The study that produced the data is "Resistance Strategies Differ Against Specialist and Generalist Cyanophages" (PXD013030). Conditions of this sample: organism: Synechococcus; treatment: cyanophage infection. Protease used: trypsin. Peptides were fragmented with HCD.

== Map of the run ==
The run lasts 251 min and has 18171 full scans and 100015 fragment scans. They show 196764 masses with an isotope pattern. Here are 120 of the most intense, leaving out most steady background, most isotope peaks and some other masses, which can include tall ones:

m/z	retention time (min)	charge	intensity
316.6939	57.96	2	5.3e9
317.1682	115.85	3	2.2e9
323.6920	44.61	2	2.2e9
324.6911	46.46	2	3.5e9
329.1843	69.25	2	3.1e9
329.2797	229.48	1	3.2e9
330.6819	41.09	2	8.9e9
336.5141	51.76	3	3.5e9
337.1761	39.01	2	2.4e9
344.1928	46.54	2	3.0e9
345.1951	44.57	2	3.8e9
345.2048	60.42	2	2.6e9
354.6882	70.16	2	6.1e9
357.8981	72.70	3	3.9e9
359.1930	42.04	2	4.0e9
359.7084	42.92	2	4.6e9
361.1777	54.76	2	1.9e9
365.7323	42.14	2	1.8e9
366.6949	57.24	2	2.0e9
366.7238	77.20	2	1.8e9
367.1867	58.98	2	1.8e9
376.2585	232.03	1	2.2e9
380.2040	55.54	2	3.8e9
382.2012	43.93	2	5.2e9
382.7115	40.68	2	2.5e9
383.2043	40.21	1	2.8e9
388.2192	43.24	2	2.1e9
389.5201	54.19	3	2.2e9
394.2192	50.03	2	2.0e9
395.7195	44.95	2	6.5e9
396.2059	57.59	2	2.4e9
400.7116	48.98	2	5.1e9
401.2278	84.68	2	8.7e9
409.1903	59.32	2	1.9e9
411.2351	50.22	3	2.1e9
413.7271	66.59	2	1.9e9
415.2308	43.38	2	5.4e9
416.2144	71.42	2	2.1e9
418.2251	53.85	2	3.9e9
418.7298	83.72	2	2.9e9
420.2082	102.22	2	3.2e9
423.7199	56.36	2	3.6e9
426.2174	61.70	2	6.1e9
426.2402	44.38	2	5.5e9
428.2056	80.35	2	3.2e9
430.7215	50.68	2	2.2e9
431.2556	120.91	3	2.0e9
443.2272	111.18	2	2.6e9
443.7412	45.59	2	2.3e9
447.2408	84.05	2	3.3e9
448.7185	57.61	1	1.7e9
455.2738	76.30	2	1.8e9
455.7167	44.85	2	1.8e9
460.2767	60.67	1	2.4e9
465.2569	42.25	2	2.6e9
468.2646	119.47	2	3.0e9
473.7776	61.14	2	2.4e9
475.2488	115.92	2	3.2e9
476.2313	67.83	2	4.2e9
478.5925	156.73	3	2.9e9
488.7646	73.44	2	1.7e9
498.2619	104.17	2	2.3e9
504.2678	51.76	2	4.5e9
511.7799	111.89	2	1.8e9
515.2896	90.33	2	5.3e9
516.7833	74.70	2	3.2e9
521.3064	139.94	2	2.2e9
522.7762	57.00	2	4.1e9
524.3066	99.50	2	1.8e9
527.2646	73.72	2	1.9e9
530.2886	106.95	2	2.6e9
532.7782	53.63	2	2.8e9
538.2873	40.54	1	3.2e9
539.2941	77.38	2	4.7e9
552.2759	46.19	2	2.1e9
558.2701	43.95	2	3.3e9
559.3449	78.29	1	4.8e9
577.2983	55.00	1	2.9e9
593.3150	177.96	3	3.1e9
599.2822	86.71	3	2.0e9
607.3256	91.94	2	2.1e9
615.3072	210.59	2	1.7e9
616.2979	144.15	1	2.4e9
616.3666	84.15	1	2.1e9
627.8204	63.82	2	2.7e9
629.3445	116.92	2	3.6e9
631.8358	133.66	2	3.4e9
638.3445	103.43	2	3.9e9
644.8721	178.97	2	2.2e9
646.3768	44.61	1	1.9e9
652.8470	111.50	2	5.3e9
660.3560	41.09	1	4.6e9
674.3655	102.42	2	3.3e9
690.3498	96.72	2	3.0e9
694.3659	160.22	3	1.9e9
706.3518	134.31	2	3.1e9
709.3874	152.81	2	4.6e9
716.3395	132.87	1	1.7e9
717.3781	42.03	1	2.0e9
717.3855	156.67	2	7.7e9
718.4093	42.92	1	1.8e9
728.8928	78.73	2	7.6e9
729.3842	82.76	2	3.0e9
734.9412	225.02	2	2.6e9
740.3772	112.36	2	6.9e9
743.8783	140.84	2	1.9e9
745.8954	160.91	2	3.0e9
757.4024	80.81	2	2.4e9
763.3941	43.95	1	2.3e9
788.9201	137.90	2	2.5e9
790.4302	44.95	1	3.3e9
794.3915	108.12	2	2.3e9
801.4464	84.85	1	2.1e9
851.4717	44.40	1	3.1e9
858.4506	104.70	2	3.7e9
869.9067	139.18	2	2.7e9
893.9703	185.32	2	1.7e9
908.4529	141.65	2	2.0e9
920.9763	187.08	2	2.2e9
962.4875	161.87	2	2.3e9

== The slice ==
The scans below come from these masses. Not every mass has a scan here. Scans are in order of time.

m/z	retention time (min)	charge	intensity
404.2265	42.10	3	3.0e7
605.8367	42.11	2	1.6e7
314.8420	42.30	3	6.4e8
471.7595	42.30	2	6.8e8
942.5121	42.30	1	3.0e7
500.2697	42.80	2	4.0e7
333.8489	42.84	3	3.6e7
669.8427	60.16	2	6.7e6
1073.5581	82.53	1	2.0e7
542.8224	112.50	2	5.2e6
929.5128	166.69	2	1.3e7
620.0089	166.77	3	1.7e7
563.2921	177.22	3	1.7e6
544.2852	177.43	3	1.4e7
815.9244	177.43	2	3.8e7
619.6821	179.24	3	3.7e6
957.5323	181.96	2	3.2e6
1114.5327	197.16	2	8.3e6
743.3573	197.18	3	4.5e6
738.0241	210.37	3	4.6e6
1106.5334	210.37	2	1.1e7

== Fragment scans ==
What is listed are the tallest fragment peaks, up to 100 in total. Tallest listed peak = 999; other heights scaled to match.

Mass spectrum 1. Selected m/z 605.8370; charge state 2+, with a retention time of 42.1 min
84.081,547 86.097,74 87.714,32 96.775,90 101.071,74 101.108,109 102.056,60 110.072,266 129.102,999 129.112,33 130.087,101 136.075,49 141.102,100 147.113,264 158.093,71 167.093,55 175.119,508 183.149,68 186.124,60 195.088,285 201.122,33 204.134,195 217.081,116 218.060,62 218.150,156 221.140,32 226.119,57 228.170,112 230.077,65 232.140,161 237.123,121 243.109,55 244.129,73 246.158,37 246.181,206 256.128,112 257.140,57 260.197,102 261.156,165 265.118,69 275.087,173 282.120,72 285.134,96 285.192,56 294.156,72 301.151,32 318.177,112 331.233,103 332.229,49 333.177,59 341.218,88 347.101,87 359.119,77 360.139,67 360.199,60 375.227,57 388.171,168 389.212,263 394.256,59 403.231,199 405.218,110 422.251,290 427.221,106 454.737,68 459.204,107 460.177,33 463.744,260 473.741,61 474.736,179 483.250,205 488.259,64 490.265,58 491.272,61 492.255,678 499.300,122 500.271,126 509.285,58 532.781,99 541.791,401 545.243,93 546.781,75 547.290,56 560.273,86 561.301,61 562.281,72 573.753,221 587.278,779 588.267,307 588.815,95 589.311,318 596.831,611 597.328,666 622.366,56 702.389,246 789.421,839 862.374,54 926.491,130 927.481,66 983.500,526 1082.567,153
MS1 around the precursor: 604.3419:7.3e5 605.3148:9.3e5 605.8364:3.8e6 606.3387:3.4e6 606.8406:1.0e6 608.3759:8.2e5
Annotated peaks:
- 175.119: y(1) +R
- 232.140: y(2) +G
- 360.199: y(3) +Q
- 488.259: y(4) +Q
- 589.311: y(5) +T
- 702.389: y(6) +L
- 789.421: y(7) +S
- 463.744: y(8)^2+ +H
- 983.500: y(9) +G
- 492.255: y(9)^2+
- 1082.567: y(10) +V
- 541.791: y(10)^2+
- 228.170: b(2) +KV
- 285.192: b(3) +G
- 422.251: b(4) +H
- 509.285: b(5) +S
- 622.366: b(6) +L
- 490.265: b(9)^2+ +TQQ
- 158.093: y(1)-17
- 454.737: y(8)-18^2+
- 483.250: y(9)-18^2+
- 532.781: y(10)-18^2+
- 491.272: b(5)-18
- 101.108: a(1)
- 394.256: a(4)
- 596.831: prec-18^2+
- 597.328: prec-17^2+
- 167.093: internal GH-28
- 195.088: internal GH
- 201.122: internal SL
- 282.120: internal GHS
- 294.156: internal VGH
- 84.081: imm. K-17
- 86.097: imm. L/I
- 101.071: imm. Q
- 110.072: imm. H
- 129.112: imm. R
Peptide matches:
  KVGHSLTQQGR 99%

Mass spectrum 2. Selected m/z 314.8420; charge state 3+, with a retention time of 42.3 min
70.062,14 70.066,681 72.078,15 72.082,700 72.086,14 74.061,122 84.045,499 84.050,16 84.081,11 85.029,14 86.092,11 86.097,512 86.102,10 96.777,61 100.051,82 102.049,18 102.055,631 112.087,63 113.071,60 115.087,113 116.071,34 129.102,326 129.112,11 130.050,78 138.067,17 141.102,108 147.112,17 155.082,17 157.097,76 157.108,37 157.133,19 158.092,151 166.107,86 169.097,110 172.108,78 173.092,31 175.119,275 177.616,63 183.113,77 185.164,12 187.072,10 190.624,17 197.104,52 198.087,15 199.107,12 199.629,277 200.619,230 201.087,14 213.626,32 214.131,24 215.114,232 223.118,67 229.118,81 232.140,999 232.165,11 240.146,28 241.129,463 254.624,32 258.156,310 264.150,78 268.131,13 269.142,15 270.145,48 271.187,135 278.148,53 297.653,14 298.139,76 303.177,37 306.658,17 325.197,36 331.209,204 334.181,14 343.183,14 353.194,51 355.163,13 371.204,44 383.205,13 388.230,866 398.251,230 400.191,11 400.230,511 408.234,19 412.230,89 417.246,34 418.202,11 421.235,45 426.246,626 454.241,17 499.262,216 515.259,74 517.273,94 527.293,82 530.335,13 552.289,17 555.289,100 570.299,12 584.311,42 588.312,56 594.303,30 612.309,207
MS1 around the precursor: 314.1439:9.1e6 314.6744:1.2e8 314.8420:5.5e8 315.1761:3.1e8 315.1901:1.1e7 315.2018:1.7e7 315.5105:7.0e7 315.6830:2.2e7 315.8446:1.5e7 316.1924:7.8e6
Annotated peaks:
- 175.119: y(1) +R
- 232.140: y(2) +G
- 331.209: y(3) +V
- 166.107: y(3)^2+
- 388.230: y(4) +G
- 517.273: y(5) +E
- 588.312: y(6) +A
- 343.183: y(7)^2+ +P
- 421.235: y(8)^2+ +R
- 258.156: b(2) +TR
- 426.246: b(4) +PA
- 213.626: b(4)^2+
- 555.289: b(5) +E
- 278.148: b(5)^2+
- 612.309: b(6) +G
- 306.658: b(6)^2+
- 157.108: y(1)-18
- 158.092: y(1)-17
- 214.131: y(2)-18
- 215.114: y(2)-17
- 371.204: y(4)-17
- 499.262: y(5)-18
- 570.299: y(6)-18
- 334.181: y(7)-18^2+
- 412.230: y(8)-18^2+
- 240.146: b(2)-18
- 241.129: b(2)-17
- 408.234: b(4)-18
- 269.142: b(5)-18^2+
- 594.303: b(6)-18
- 297.653: b(6)-18^2+
- 74.061: a(1)
- 398.251: a(4)
- 527.293: a(5)
- 584.311: a(6)
- 129.102: internal GV-28
- 141.102: internal PA-28
- 157.097: internal GV
- 169.097: internal PA
- 173.092: internal AE-28
- 187.072: internal EG
- 201.087: internal AE
- 298.139: internal PAE
- 325.197: internal RPA
- 355.163: internal PAEG
- 454.241: internal RPAE
- 70.066: imm. P
- 72.082: imm. V
- 84.045: imm. E-18
- 102.055: imm. E
- 112.087: imm. R-17
- 129.112: imm. R
Peptide matches:
  TRPAEGVGR 99%

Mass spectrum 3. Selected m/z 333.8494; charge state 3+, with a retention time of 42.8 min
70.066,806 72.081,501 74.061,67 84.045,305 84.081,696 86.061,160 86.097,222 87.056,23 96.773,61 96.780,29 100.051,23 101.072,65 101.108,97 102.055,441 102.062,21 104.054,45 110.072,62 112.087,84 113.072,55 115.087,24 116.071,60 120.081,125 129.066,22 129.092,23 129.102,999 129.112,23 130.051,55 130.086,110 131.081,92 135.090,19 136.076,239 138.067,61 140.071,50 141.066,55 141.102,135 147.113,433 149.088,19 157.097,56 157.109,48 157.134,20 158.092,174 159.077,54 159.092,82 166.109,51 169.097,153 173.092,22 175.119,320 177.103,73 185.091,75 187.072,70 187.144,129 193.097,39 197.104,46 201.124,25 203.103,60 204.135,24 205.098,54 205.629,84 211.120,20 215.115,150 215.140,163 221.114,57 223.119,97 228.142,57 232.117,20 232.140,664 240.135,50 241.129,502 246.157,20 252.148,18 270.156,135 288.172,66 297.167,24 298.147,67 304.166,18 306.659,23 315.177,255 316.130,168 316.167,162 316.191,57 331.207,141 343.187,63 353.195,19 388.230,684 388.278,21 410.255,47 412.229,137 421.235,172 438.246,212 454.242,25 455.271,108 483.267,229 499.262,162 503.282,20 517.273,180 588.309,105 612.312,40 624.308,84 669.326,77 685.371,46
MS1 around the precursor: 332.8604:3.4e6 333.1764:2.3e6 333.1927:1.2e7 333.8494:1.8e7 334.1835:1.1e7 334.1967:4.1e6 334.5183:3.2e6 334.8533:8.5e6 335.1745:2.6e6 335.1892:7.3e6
Compared with scan 2, the neutral mass is about 57.02 Da heavier. The peaks in common include scan 2's y(2), y(3), y(3)^2+, y(4), y(5), y(6), y(7)^2+ and y(8)^2+. Moved by the same mass, divided by the ion's charge: that scan's b(2) to 315.177, b(4) to 483.267, b(5) to 612.312, b(5)^2+ to 306.659, b(6) to 669.326.
Annotated peaks:
- 175.119: y(1) +R
- 232.140: y(2) +G
- 331.207: y(3) +V
- 166.109: y(3)^2+
- 388.230: y(4) +G
- 517.273: y(5) +E
- 588.309: y(6) +A
- 343.187: y(7)^2+ +P
- 421.235: y(8)^2+ +R
- 159.077: b(1) +(cam)-T
- 315.177: b(2) +R
- 158.092: b(2)^2+
- 412.229: b(3) +P
- 483.267: b(4) +A
- 612.312: b(5) +E
- 306.659: b(5)^2+
- 669.326: b(6) +G
- 157.109: y(1)-18
- 215.115: y(2)-17
- 499.262: y(5)-18
- 297.167: b(2)-18
- 298.147: b(2)-17
- 149.088: b(2)-18^2+
- 131.081: a(1)
- 455.271: a(4)
- 454.242: internal RPAE
- 70.066: imm. P
- 72.081: imm. V
- 74.061: imm. T
- 84.045: imm. E-18
- 102.055: imm. E
- 112.087: imm. R-17
- 129.112: imm. R
Peptide matches:
  (cam)-TRPAEGVGR 90%

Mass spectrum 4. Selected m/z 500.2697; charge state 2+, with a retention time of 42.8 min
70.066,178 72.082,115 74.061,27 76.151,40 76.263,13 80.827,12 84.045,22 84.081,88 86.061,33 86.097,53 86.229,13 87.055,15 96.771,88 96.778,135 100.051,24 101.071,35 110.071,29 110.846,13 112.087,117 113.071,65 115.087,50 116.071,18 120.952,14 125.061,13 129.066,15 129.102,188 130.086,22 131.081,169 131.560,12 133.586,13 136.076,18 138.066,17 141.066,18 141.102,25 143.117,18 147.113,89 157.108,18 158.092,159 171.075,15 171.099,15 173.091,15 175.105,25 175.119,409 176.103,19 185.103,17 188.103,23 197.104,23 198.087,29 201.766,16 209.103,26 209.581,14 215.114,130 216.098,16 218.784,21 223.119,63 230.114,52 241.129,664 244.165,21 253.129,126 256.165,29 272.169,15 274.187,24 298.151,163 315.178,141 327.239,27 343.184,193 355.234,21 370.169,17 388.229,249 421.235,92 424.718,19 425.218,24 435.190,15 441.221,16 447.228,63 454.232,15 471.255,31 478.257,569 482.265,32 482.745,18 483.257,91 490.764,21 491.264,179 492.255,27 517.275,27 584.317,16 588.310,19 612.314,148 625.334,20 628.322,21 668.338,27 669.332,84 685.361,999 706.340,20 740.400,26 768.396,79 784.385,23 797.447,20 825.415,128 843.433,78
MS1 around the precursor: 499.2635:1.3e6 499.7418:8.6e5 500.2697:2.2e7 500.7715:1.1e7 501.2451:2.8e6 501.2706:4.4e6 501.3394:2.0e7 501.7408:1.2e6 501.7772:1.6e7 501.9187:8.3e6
Same neutral mass as scan 3, at another charge and at about the same time. Recurring here: scan 3's b(5), b(6), y(1), y(4), y(5), y(6), y(7)^2+ and y(8)^2+.
Annotated peaks:
- 175.119: y(1) +R
- 388.229: y(4) +GVG
- 517.275: y(5) +E
- 588.310: y(6) +A
- 685.361: y(7) +P
- 343.184: y(7)^2+
- 421.235: y(8)^2+ +R
- 315.178: b(2) +(cam)-TR
- 612.314: b(5) +PAE
- 669.332: b(6) +G
- 768.396: b(7) +V
- 825.415: b(8) +G
- 157.108: y(1)-18
- 158.092: y(1)-17
- 215.114: y(2)-17
- 668.338: y(7)-17
- 298.151: b(2)-17
- 131.081: a(1)
- 584.317: a(5)
- 740.400: a(7)
- 491.264: prec-18^2+
- 454.232: internal PAEGV
- 70.066: imm. P
- 72.082: imm. V
- 74.061: imm. T
- 84.045: imm. E-18
- 112.087: imm. R-17
Peptide matches:
  (cam)-TRPAEGVGR 80%
  other 20%

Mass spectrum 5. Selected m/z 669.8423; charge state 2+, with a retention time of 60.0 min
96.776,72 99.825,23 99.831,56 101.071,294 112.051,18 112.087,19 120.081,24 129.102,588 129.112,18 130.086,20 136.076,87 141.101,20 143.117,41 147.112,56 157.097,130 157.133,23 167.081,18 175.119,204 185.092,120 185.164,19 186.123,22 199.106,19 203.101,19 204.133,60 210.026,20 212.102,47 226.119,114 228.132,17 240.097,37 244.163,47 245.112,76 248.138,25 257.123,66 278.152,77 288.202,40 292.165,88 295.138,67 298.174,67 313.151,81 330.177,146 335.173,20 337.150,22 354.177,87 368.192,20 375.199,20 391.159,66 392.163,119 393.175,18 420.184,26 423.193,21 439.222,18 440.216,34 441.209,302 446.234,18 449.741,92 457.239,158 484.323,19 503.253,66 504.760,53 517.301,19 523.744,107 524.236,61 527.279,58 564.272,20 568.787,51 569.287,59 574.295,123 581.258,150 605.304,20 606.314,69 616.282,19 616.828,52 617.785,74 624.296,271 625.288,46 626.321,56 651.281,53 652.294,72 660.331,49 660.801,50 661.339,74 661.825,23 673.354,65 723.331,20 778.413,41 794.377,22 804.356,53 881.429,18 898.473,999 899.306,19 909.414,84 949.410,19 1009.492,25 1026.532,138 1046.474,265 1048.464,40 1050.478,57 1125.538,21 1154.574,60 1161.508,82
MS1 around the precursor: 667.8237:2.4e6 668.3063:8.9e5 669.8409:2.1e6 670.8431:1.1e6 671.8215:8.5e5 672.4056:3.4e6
Annotated peaks:
- 175.119: y(1) +R
- 375.199: y(3) +AE
- 446.234: y(4) +A
- 503.253: y(5) +G
- 574.295: y(6) +A
- 673.354: y(7) +V
- 898.473: y(9) +PQ
- 449.741: y(9)^2+
- 1026.532: y(10) +Q
- 1154.574: y(11) +Q
- 626.321: y(12)^2+ +P
- 185.092: b(2) +SP
- 313.151: b(3) +Q
- 441.209: b(4) +Q
- 1009.492: y(10)-17
- 504.760: y(10)-18^2+
- 568.787: y(11)-18^2+
- 569.287: y(11)-17^2+
- 167.081: b(2)-18
- 295.138: b(3)-18
- 423.193: b(4)-18
- 157.097: a(2)
- 228.132: internal VAG
- 354.177: internal PQQ
- 101.071: imm. Q
- 112.087: imm. R-17
- 129.112: imm. R
Peptide matches:
  SPQQPQVAGAAER 99%

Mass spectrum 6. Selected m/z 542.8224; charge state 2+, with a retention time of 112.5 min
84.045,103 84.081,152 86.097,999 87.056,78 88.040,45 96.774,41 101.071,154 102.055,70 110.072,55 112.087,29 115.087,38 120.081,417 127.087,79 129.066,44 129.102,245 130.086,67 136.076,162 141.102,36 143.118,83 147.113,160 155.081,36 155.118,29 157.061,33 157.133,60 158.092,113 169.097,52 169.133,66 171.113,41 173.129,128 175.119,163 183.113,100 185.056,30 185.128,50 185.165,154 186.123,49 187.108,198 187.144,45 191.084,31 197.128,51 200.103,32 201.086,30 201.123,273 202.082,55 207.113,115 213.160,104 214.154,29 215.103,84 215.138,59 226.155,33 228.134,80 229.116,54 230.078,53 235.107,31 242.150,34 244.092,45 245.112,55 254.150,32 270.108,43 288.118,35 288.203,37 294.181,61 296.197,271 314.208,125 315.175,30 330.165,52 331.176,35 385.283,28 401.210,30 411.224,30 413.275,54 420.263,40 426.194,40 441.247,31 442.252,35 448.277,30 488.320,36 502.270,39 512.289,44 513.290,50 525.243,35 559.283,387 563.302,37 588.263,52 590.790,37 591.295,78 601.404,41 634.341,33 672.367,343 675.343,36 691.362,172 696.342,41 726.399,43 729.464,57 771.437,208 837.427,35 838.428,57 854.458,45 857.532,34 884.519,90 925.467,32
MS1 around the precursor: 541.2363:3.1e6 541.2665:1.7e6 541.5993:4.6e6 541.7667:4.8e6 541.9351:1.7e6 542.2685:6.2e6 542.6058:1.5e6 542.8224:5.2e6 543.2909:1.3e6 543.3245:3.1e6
Annotated peaks:
- 245.112: y(2) +PE
- 401.210: y(3) +R
- 559.283: y(5) +GT
- 672.367: y(6) +L
- 771.437: y(7) +V
- 884.519: y(8) +I
- 201.123: b(2) +VT
- 314.208: b(3) +I
- 413.275: b(4) +V
- 183.113: b(2)-18
- 296.197: b(3)-18
- 173.129: a(2)
- 385.283: a(4)
- 315.175: internal GTR
- 84.045: imm. E-18
- 86.097: imm. L/I
- 102.055: imm. E
- 112.087: imm. R-17
Peptide matches:
  VTIVLGTRPE 99%

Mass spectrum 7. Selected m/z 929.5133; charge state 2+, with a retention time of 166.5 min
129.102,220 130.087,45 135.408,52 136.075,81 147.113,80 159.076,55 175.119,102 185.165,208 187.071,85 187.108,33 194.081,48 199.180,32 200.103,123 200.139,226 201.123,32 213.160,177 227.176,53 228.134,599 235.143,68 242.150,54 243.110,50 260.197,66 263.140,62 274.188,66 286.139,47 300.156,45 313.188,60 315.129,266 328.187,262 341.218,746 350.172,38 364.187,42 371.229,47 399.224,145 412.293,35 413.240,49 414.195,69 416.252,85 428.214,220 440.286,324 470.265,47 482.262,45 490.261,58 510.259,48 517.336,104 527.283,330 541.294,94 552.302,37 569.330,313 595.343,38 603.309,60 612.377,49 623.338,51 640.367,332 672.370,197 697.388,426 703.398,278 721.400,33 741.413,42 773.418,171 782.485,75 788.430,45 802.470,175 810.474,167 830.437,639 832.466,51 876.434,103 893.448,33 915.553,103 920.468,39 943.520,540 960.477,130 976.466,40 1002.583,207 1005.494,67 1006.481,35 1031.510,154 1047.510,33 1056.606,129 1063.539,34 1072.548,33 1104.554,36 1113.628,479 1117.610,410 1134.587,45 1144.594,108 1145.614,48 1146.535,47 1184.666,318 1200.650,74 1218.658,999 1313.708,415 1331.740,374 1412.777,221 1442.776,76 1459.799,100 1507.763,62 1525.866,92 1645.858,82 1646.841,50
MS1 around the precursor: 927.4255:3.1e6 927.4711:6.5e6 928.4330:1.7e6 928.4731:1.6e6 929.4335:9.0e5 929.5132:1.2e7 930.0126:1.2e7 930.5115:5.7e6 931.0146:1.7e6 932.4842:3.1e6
Annotated peaks:
- 147.113: y(1) +K
- 260.197: y(2) +L
- 517.336: y(5) +GSI
- 703.398: y(7) +GE
- 802.470: y(8) +V
- 915.553: y(9) +I
- 1002.583: y(10) +S
- 1117.610: y(11) +N(deam)
- 1218.658: y(12) +T
- 1331.740: y(13) +I
- 1459.799: y(14) +Q
- 1645.858: y(16) +DA
- 213.160: b(2) +LV
- 328.187: b(3) +D
- 399.224: b(4) +A
- 527.283: b(5) +Q
- 640.367: b(6) +I
- 741.413: b(7) +T
- 129.102: y(1)-18
- 130.087: y(1)-17
- 1200.650: y(12)-18
- 1442.776: y(14)-17
- 721.400: y(14)-18^2+
- 510.259: b(5)-17
- 623.338: b(6)-17
- 185.165: a(2)
- 371.229: a(4)
- 286.139: internal VDA
- 313.188: internal AQI
- 315.129: internal DAQ
- 428.214: internal DAQI
Peptide matches:
  LVDAQITN(deam)SIVGEGSILK 99%

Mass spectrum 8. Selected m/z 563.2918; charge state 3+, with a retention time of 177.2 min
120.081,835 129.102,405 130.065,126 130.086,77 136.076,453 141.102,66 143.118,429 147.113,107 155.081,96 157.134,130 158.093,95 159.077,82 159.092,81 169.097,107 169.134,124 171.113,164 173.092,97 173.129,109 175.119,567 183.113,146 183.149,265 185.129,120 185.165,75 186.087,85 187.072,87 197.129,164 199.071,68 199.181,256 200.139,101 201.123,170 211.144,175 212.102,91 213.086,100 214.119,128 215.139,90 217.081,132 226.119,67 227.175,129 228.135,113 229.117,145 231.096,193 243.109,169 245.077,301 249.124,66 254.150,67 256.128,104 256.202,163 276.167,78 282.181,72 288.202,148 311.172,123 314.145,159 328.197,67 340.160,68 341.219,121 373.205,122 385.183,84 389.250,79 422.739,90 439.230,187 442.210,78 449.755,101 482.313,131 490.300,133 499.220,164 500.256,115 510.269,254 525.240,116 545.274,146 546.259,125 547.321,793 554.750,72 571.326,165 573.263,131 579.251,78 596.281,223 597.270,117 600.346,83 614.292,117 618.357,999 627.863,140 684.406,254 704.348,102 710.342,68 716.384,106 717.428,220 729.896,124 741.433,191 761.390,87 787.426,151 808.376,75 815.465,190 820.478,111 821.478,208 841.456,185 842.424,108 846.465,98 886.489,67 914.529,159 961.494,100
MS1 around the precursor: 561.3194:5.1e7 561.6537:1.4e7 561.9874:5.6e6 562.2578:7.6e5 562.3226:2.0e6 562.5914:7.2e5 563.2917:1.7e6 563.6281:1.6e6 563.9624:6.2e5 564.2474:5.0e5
Annotated peaks:
- 175.119: y(1) +R
- 276.167: y(2) +T
- 389.250: y(3) +L
- 490.300: y(4) +T
- 547.321: y(5) +G
- 618.357: y(6) +A
- 717.428: y(7) +V
- 846.465: y(8) +E
- 961.494: y(9) +D
- 243.109: b(2) +(cam)-AN
- 314.145: b(3) +A
- 385.183: b(4) +A
- 442.210: b(5) +G
- 614.292: b(7) +TA
- 158.093: y(1)-17
- 600.346: y(6)-18
- 525.240: b(6)-18
- 596.281: b(7)-18
- 597.270: b(7)-17
- 710.342: b(8)-17
- 228.135: internal VAG
- 373.205: internal GTLT
Peptide matches:
  (cam)-ANAAGTALDEVAGTLTR 70%
  other 30%

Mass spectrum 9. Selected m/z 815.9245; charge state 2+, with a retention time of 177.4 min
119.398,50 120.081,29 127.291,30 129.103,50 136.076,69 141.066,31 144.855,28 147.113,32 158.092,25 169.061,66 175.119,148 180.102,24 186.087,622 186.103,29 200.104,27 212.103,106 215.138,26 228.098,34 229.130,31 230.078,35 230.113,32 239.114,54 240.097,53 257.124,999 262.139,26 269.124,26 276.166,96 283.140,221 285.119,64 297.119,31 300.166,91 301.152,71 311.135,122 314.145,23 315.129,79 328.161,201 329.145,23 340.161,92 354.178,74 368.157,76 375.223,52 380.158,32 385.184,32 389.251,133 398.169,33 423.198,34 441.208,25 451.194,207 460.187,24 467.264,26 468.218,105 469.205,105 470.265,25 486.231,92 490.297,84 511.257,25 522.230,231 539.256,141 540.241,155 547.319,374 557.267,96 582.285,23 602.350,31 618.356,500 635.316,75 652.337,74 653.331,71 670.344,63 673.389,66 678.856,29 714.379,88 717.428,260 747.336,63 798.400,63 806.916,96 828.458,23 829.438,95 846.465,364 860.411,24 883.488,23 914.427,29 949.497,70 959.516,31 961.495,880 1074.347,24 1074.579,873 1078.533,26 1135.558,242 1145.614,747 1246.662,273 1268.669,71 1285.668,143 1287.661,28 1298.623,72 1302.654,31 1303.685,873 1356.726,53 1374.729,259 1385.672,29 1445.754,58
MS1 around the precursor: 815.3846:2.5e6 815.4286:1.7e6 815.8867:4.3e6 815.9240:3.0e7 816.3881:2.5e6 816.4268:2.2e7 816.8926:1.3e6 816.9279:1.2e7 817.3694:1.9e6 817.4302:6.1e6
Annotated peaks:
- 175.119: y(1) +R
- 276.166: y(2) +T
- 389.251: y(3) +L
- 490.297: y(4) +T
- 547.319: y(5) +G
- 618.356: y(6) +A
- 717.428: y(7) +V
- 846.465: y(8) +E
- 961.495: y(9) +D
- 1074.579: y(10) +L
- 1145.614: y(11) +A
- 1246.662: y(12) +T
- 1303.685: y(13) +G
- 1374.729: y(14) +A
- 1445.754: y(15) +A
- 186.087: b(2) +AN
- 257.124: b(3) +A
- 328.161: b(4) +A
- 385.184: b(5) +G
- 486.231: b(6) +T
- 557.267: b(7) +A
- 914.427: b(10) +LDE
- 828.458: y(8)-18
- 829.438: y(8)-17
- 1285.668: y(13)-18
- 678.856: y(14)-18^2+
- 714.379: y(15)-18^2+
- 169.061: b(2)-17
- 239.114: b(3)-18
- 240.097: b(3)-17
- 311.135: b(4)-17
- 368.157: b(5)-17
- 468.218: b(6)-18
- 469.205: b(6)-17
- 539.256: b(7)-18
- 540.241: b(7)-17
- 653.331: b(8)-17
- 158.092: a(2)
- 229.130: a(3)
- 300.166: a(4)
- 806.916: prec-18^2+
- 200.104: internal AAG
- 212.103: internal AGT-18
- 215.138: internal TL
- 230.113: internal AGT
- 301.152: internal AAGT
- 314.145: internal NAAG
Peptide matches:
  ANAAGTALDEVAGTLTR 98%

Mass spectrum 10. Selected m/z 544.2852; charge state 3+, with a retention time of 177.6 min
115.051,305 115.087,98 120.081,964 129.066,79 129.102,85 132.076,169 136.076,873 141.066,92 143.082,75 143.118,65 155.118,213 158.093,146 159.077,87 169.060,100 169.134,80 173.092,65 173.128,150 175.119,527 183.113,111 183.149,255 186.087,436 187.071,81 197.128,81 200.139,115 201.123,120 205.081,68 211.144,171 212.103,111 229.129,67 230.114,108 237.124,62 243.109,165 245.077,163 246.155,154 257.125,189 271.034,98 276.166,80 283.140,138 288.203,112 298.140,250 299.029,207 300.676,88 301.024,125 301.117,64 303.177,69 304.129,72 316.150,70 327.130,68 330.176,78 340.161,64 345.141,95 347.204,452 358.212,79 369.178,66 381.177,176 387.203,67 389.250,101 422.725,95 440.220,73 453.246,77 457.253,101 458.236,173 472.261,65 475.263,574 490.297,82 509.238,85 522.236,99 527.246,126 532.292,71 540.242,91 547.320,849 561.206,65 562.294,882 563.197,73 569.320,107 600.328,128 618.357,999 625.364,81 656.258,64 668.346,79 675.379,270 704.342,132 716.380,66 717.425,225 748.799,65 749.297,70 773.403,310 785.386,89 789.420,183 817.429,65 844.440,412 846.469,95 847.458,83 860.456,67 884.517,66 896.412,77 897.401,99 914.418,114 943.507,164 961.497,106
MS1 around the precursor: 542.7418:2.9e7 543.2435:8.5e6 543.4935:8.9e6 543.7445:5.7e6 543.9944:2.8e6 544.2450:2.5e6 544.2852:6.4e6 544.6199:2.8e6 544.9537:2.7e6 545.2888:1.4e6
Same neutral mass as scan 9, at another charge and at about the same time. Recurring here: scan 9's y(2), y(3), y(4), y(5), y(6), y(7), y(8) and y(9).
Annotated peaks:
- 175.119: y(1) +R
- 276.166: y(2) +T
- 389.250: y(3) +L
- 490.297: y(4) +T
- 547.320: y(5) +G
- 618.357: y(6) +A
- 717.425: y(7) +V
- 846.469: y(8) +E
- 961.497: y(9) +D
- 186.087: b(2) +AN
- 257.125: b(3) +A
- 785.386: b(9)
- 914.418: b(10) +E
- 300.676: y(6)-18^2+
- 169.060: b(2)-17
- 540.242: b(7)-17
- 896.412: b(10)-18
- 897.401: b(10)-17
- 158.093: a(2)
- 229.129: a(3)
- 212.103: internal AGT-18
- 230.114: internal AGT
Peptide matches:
  ANAAGTALDEVAGTLTR 99%

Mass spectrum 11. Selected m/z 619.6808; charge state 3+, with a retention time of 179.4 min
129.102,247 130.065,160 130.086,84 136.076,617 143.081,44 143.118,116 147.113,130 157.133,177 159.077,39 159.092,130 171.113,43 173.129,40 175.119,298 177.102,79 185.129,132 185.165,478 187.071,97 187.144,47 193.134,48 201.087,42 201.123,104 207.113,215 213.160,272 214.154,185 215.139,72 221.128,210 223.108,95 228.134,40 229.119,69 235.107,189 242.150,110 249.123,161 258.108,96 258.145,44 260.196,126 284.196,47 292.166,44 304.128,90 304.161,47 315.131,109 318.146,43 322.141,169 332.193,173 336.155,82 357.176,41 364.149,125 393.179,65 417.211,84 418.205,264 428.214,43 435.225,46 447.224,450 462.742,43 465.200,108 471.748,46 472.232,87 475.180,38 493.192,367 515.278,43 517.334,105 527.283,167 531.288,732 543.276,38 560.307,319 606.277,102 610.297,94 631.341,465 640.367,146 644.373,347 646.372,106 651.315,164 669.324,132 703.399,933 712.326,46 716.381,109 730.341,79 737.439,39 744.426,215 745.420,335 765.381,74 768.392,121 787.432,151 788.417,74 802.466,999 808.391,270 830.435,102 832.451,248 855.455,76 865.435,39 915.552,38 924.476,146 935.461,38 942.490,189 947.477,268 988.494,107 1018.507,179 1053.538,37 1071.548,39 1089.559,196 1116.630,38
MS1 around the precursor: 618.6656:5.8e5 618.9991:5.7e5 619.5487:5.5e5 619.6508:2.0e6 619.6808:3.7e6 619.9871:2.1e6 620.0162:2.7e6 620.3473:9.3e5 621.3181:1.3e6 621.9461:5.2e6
Compared with scan 7, this peptide measures about 0.99 Da lighter. Recurring here: scan 7's b(5), b(6), y(1), y(2), y(5), y(7), y(8) and y(9). Moved by the same mass: that scan's y(11) to 1116.630.
Annotated peaks:
- 147.113: y(1) +K
- 260.196: y(2) +L
- 187.144: y(3)^2+ +I
- 517.334: y(5) +GS
- 646.372: y(6) +E
- 703.399: y(7) +G
- 802.466: y(8) +V
- 915.552: y(9) +I
- 1116.630: y(11) +NS
- 213.160: b(2) +LV
- 527.283: b(5) +DAQ
- 640.367: b(6) +I
- 855.455: b(8) +TN
- 942.490: b(9) +S
- 129.102: y(1)-18
- 130.086: y(1)-17
- 924.476: b(9)-18
- 185.165: a(2)
- 258.145: internal GSI
- 315.131: internal DAQ
- 428.214: internal DAQI
Peptide matches:
  LVDAQITNSIVGEGSILK 99%
Looks chimeric with: YASYALVAADSTILNER [z=3] - y(1) 175.119, b(2) 235.107, y(2) 304.161, b(3) 322.141, y(3) 418.205, y(4) 531.288, y(5) 644.373, b(6) 669.324, y(6) 745.420, b(7) 768.392, y(7) 832.451, y(8) 947.477, y(10) 1089.559

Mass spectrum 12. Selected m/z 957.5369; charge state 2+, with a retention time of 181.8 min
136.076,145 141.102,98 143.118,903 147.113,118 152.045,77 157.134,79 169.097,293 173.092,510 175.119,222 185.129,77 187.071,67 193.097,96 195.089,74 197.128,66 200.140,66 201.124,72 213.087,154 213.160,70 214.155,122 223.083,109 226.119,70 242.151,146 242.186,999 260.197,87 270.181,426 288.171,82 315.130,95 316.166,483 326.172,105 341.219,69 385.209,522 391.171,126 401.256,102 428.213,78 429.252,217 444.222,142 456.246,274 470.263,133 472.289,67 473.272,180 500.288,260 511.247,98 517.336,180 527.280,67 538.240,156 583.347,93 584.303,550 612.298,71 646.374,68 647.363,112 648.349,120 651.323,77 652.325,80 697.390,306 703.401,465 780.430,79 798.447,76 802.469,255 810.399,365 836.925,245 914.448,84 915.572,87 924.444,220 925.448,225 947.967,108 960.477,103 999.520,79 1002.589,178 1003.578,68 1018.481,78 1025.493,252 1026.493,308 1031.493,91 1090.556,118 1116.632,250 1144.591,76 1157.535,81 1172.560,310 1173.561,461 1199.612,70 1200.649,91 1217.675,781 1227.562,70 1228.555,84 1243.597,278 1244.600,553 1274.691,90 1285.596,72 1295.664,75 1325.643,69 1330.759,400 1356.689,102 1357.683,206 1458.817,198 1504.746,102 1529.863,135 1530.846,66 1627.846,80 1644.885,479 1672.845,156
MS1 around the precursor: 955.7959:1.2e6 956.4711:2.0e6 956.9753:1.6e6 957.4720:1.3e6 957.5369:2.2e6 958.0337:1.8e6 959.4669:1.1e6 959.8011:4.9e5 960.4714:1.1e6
Compared with scan 11, this peptide measures about 57.04 Da heavier. Recurring here: scan 11's y(1), y(2), y(5), y(6), y(7), y(8) and y(11). Shifted by that mass: scan 11's b(6) to 697.390, b(9) to 999.520.
Annotated peaks:
- 147.113: y(1) +K
- 260.197: y(2) +L
- 517.336: y(5) +GSI
- 646.374: y(6) +E
- 703.401: y(7) +G
- 802.469: y(8) +V
- 1002.589: y(10) +SI
- 1116.632: y(11) +N
- 1217.675: y(12) +T
- 1330.759: y(13) +I
- 1458.817: y(14) +Q
- 1529.863: y(15) +A
- 1644.885: y(16) +D
- 270.181: b(2) +(cam)-LV
- 385.209: b(3) +D
- 456.246: b(4) +A
- 584.303: b(5) +Q
- 697.390: b(6) +I
- 798.447: b(7) +T
- 999.520: b(9) +NS
- 1200.649: y(12)-17
- 1627.846: y(16)-17
- 780.430: b(7)-18
- 143.118: a(1)
- 242.186: a(2)
- 187.071: internal DA
- 201.124: internal SI
- 213.160: internal IV
- 214.155: internal QI-28
- 242.151: internal QI
- 315.130: internal DAQ
- 428.213: internal DAQI
Peptide matches:
  (cam)-LVDAQITNSIVGEGSILK 70%
  other 30%

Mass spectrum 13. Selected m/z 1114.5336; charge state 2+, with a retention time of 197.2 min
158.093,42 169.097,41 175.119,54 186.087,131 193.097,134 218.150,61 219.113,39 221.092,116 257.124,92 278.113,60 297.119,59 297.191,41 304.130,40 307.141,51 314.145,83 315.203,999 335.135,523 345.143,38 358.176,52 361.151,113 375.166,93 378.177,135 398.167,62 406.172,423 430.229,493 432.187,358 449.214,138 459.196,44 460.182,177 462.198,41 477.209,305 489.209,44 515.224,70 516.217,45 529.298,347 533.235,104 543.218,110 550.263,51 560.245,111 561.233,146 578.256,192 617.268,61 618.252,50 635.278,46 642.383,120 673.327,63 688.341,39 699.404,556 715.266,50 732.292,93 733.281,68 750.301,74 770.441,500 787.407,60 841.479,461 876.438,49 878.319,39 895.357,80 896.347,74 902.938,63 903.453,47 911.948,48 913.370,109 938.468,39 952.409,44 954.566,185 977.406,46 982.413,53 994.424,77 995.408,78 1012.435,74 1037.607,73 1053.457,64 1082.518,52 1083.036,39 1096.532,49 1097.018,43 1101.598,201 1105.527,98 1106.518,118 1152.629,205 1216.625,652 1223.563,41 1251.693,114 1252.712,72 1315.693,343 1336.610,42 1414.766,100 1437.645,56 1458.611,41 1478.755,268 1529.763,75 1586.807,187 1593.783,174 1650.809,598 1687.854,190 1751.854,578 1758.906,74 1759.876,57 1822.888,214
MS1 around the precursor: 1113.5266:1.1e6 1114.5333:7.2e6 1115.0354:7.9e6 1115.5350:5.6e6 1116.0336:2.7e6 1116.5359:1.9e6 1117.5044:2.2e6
Annotated peaks:
- 218.150: y(2) +AK
- 315.203: y(3) +P
- 430.229: y(4) +D
- 529.298: y(5) +V
- 642.383: y(6) +I
- 699.404: y(7) +G
- 770.441: y(8) +A
- 841.479: y(9) +A
- 954.566: y(10) +L
- 1101.598: y(11) +M(ox)
- 1216.625: y(12) +D
- 1315.693: y(13) +V
- 1478.755: y(14) +Y
- 1593.783: y(15) +D
- 1650.809: y(16) +G
- 1751.854: y(17) +T
- 876.438: y(17)^2+
- 1822.888: y(18) +A
- 911.948: y(18)^2+
- 221.092: b(2) +GY
- 335.135: b(3) +N
- 406.172: b(4) +A
- 477.209: b(5) +A
- 578.256: b(6) +T
- 635.278: b(7) +G
- 750.301: b(8) +D
- 913.370: b(9) +Y
- 1012.435: b(10) +V
- 1458.611: b(14)
- 297.191: y(3)-18
- 1152.629: y(12)-64
- 1251.693: y(13)-64
- 1414.766: y(14)-64
- 1586.807: y(16)-64
- 1687.854: y(17)-64
- 902.938: y(18)-18^2+
- 938.468: y(19)-18^2+
- 459.196: b(5)-18
- 460.182: b(5)-17
- 560.245: b(6)-18
- 561.233: b(6)-17
- 617.268: b(7)-18
- 618.252: b(7)-17
- 732.292: b(8)-18
- 733.281: b(8)-17
- 895.357: b(9)-18
- 896.347: b(9)-17
- 994.424: b(10)-18
- 995.408: b(10)-17
- 193.097: a(2)
- 307.141: a(3)
- 378.177: a(4)
- 449.214: a(5)
- 550.263: a(6)
- 1105.527: prec-18^2+
- 158.093: internal NA-28
- 169.097: internal PA
- 186.087: internal NA
- 257.124: internal NAA
- 278.113: internal YN
- 345.143: internal ATGD
Peptide matches:
  GYNAATGDYVDM(ox)LAAGIVDPAK 99%

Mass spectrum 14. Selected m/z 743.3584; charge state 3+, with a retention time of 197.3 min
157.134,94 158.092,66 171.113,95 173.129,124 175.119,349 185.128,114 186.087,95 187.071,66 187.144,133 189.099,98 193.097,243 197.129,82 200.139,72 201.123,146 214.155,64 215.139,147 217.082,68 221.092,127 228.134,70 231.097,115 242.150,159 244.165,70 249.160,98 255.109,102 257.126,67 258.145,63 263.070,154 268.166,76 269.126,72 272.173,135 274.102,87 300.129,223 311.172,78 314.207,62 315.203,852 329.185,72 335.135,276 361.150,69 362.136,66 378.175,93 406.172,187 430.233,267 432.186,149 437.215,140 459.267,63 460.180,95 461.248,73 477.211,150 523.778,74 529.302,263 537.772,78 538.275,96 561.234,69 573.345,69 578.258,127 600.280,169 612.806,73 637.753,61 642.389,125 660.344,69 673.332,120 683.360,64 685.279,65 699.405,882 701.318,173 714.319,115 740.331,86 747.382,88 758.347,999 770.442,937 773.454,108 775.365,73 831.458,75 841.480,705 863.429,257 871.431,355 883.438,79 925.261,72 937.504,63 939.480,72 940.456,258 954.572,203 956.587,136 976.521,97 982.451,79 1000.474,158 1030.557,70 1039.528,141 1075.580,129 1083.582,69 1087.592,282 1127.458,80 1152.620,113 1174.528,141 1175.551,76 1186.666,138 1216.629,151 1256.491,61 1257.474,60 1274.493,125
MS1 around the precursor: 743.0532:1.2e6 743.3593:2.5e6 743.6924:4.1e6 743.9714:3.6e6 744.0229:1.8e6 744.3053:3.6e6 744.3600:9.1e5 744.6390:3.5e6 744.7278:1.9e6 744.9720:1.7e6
The same neutral mass as scan 13, in a different charge state and at about the same time. The peaks in common include scan 13's y(4), y(5), y(6), y(7), y(8), y(9), y(10) and y(12).
Annotated peaks:
- 315.203: y(3) +PAK
- 430.233: y(4) +D
- 529.302: y(5) +V
- 642.389: y(6) +I
- 699.405: y(7) +G
- 770.442: y(8) +A
- 841.480: y(9) +A
- 954.572: y(10) +L
- 1216.629: y(12) +DM(ox)
- 221.092: b(2) +GY
- 335.135: b(3) +N
- 406.172: b(4) +A
- 477.211: b(5) +A
- 578.258: b(6) +T
- 1127.458: b(11)
- 1274.493: b(12) +M(ox)
- 200.139: y(2)-18
- 201.123: y(2)-17
- 1083.582: y(11)-18
- 460.180: b(5)-17
- 561.234: b(6)-17
- 1256.491: b(12)-18
- 1257.474: b(12)-17
- 193.097: a(2)
- 378.175: a(4)
- 242.150: internal AGI
- 257.126: internal NAA
- 274.102: internal TGD
- 362.136: internal VDM(ox)
Peptide matches:
  GYNAATGDYVDM(ox)LAAGIVDPAK 99%

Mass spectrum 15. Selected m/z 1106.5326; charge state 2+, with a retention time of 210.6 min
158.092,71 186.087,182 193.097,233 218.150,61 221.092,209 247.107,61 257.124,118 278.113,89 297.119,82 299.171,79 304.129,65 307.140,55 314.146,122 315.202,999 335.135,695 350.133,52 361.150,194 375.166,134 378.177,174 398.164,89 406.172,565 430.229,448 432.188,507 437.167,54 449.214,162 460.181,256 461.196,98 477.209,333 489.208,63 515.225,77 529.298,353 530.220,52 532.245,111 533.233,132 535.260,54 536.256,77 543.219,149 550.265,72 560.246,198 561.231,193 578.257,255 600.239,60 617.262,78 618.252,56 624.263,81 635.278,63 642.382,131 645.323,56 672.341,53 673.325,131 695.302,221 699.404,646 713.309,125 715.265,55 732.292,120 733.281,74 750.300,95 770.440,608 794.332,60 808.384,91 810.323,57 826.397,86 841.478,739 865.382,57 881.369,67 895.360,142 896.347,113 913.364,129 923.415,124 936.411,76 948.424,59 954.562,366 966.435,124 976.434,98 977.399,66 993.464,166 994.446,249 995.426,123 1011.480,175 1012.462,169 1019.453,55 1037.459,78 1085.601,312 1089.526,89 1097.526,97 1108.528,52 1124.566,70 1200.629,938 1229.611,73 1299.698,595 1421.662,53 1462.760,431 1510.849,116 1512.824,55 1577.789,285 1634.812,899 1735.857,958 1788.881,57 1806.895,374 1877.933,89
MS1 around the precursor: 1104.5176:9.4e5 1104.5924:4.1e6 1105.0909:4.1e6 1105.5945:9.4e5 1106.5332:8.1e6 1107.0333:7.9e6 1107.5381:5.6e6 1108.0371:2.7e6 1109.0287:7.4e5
Compared with scan 13, the neutral mass is about 16.00 Da lighter. Recurring here: scan 13's y(3), y(4), y(5), y(6), y(7), y(8), y(9) and y(10). Shifted by that mass: scan 13's y(11) to 1085.601, y(12) to 1200.629, y(13) to 1299.698, y(14) to 1462.760, y(15) to 1577.789.
Annotated peaks:
- 218.150: y(2) +AK
- 315.202: y(3) +P
- 430.229: y(4) +D
- 529.298: y(5) +V
- 642.382: y(6) +I
- 699.404: y(7) +G
- 770.440: y(8) +A
- 841.478: y(9) +A
- 954.562: y(10) +L
- 1085.601: y(11) +M
- 1200.629: y(12) +D
- 1299.698: y(13) +V
- 1462.760: y(14) +Y
- 1577.789: y(15) +D
- 1634.812: y(16) +G
- 1735.857: y(17) +T
- 1806.895: y(18) +A
- 1877.933: y(19) +A
- 221.092: b(2) +GY
- 335.135: b(3) +N
- 406.172: b(4) +A
- 477.209: b(5) +A
- 578.257: b(6) +T
- 635.278: b(7) +G
- 750.300: b(8) +D
- 913.364: b(9) +Y
- 1788.881: y(18)-18
- 460.181: b(5)-17
- 560.246: b(6)-18
- 561.231: b(6)-17
- 617.262: b(7)-18
- 618.252: b(7)-17
- 732.292: b(8)-18
- 733.281: b(8)-17
- 895.360: b(9)-18
- 896.347: b(9)-17
- 193.097: a(2)
- 307.140: a(3)
- 378.177: a(4)
- 449.214: a(5)
- 550.265: a(6)
- 1097.526: prec-18^2+
- 158.092: internal NA-28
- 186.087: internal NA
- 257.124: internal NAA
- 278.113: internal YN
- 437.167: internal TGDY
Peptide matches:
  GYNAATGDYVDMLAAGIVDPAK 99%

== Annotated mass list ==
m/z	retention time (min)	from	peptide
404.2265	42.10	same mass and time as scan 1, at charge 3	KVGHSLTQQGR
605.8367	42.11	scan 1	KVGHSLTQQGR
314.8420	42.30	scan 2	TRPAEGVGR
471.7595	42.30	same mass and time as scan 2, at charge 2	TRPAEGVGR
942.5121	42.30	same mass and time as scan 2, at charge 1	TRPAEGVGR
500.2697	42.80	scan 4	(cam)-TRPAEGVGR (uncertain)
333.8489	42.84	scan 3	(cam)-TRPAEGVGR
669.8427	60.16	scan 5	SPQQPQVAGAAER
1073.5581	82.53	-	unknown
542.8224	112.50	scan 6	VTIVLGTRPE
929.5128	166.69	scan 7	LVDAQITN(deam)SIVGEGSILK
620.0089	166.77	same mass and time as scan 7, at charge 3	LVDAQITN(deam)SIVGEGSILK
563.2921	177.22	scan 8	(cam)-ANAAGTALDEVAGTLTR (uncertain)
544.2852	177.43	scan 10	ANAAGTALDEVAGTLTR
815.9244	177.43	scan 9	ANAAGTALDEVAGTLTR
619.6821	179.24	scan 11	LVDAQITNSIVGEGSILK
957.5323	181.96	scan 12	(cam)-LVDAQITNSIVGEGSILK (uncertain)
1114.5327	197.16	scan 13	GYNAATGDYVDM(ox)LAAGIVDPAK
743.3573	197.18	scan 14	GYNAATGDYVDM(ox)LAAGIVDPAK
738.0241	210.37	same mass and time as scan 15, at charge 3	GYNAATGDYVDMLAAGIVDPAK
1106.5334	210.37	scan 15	GYNAATGDYVDMLAAGIVDPAK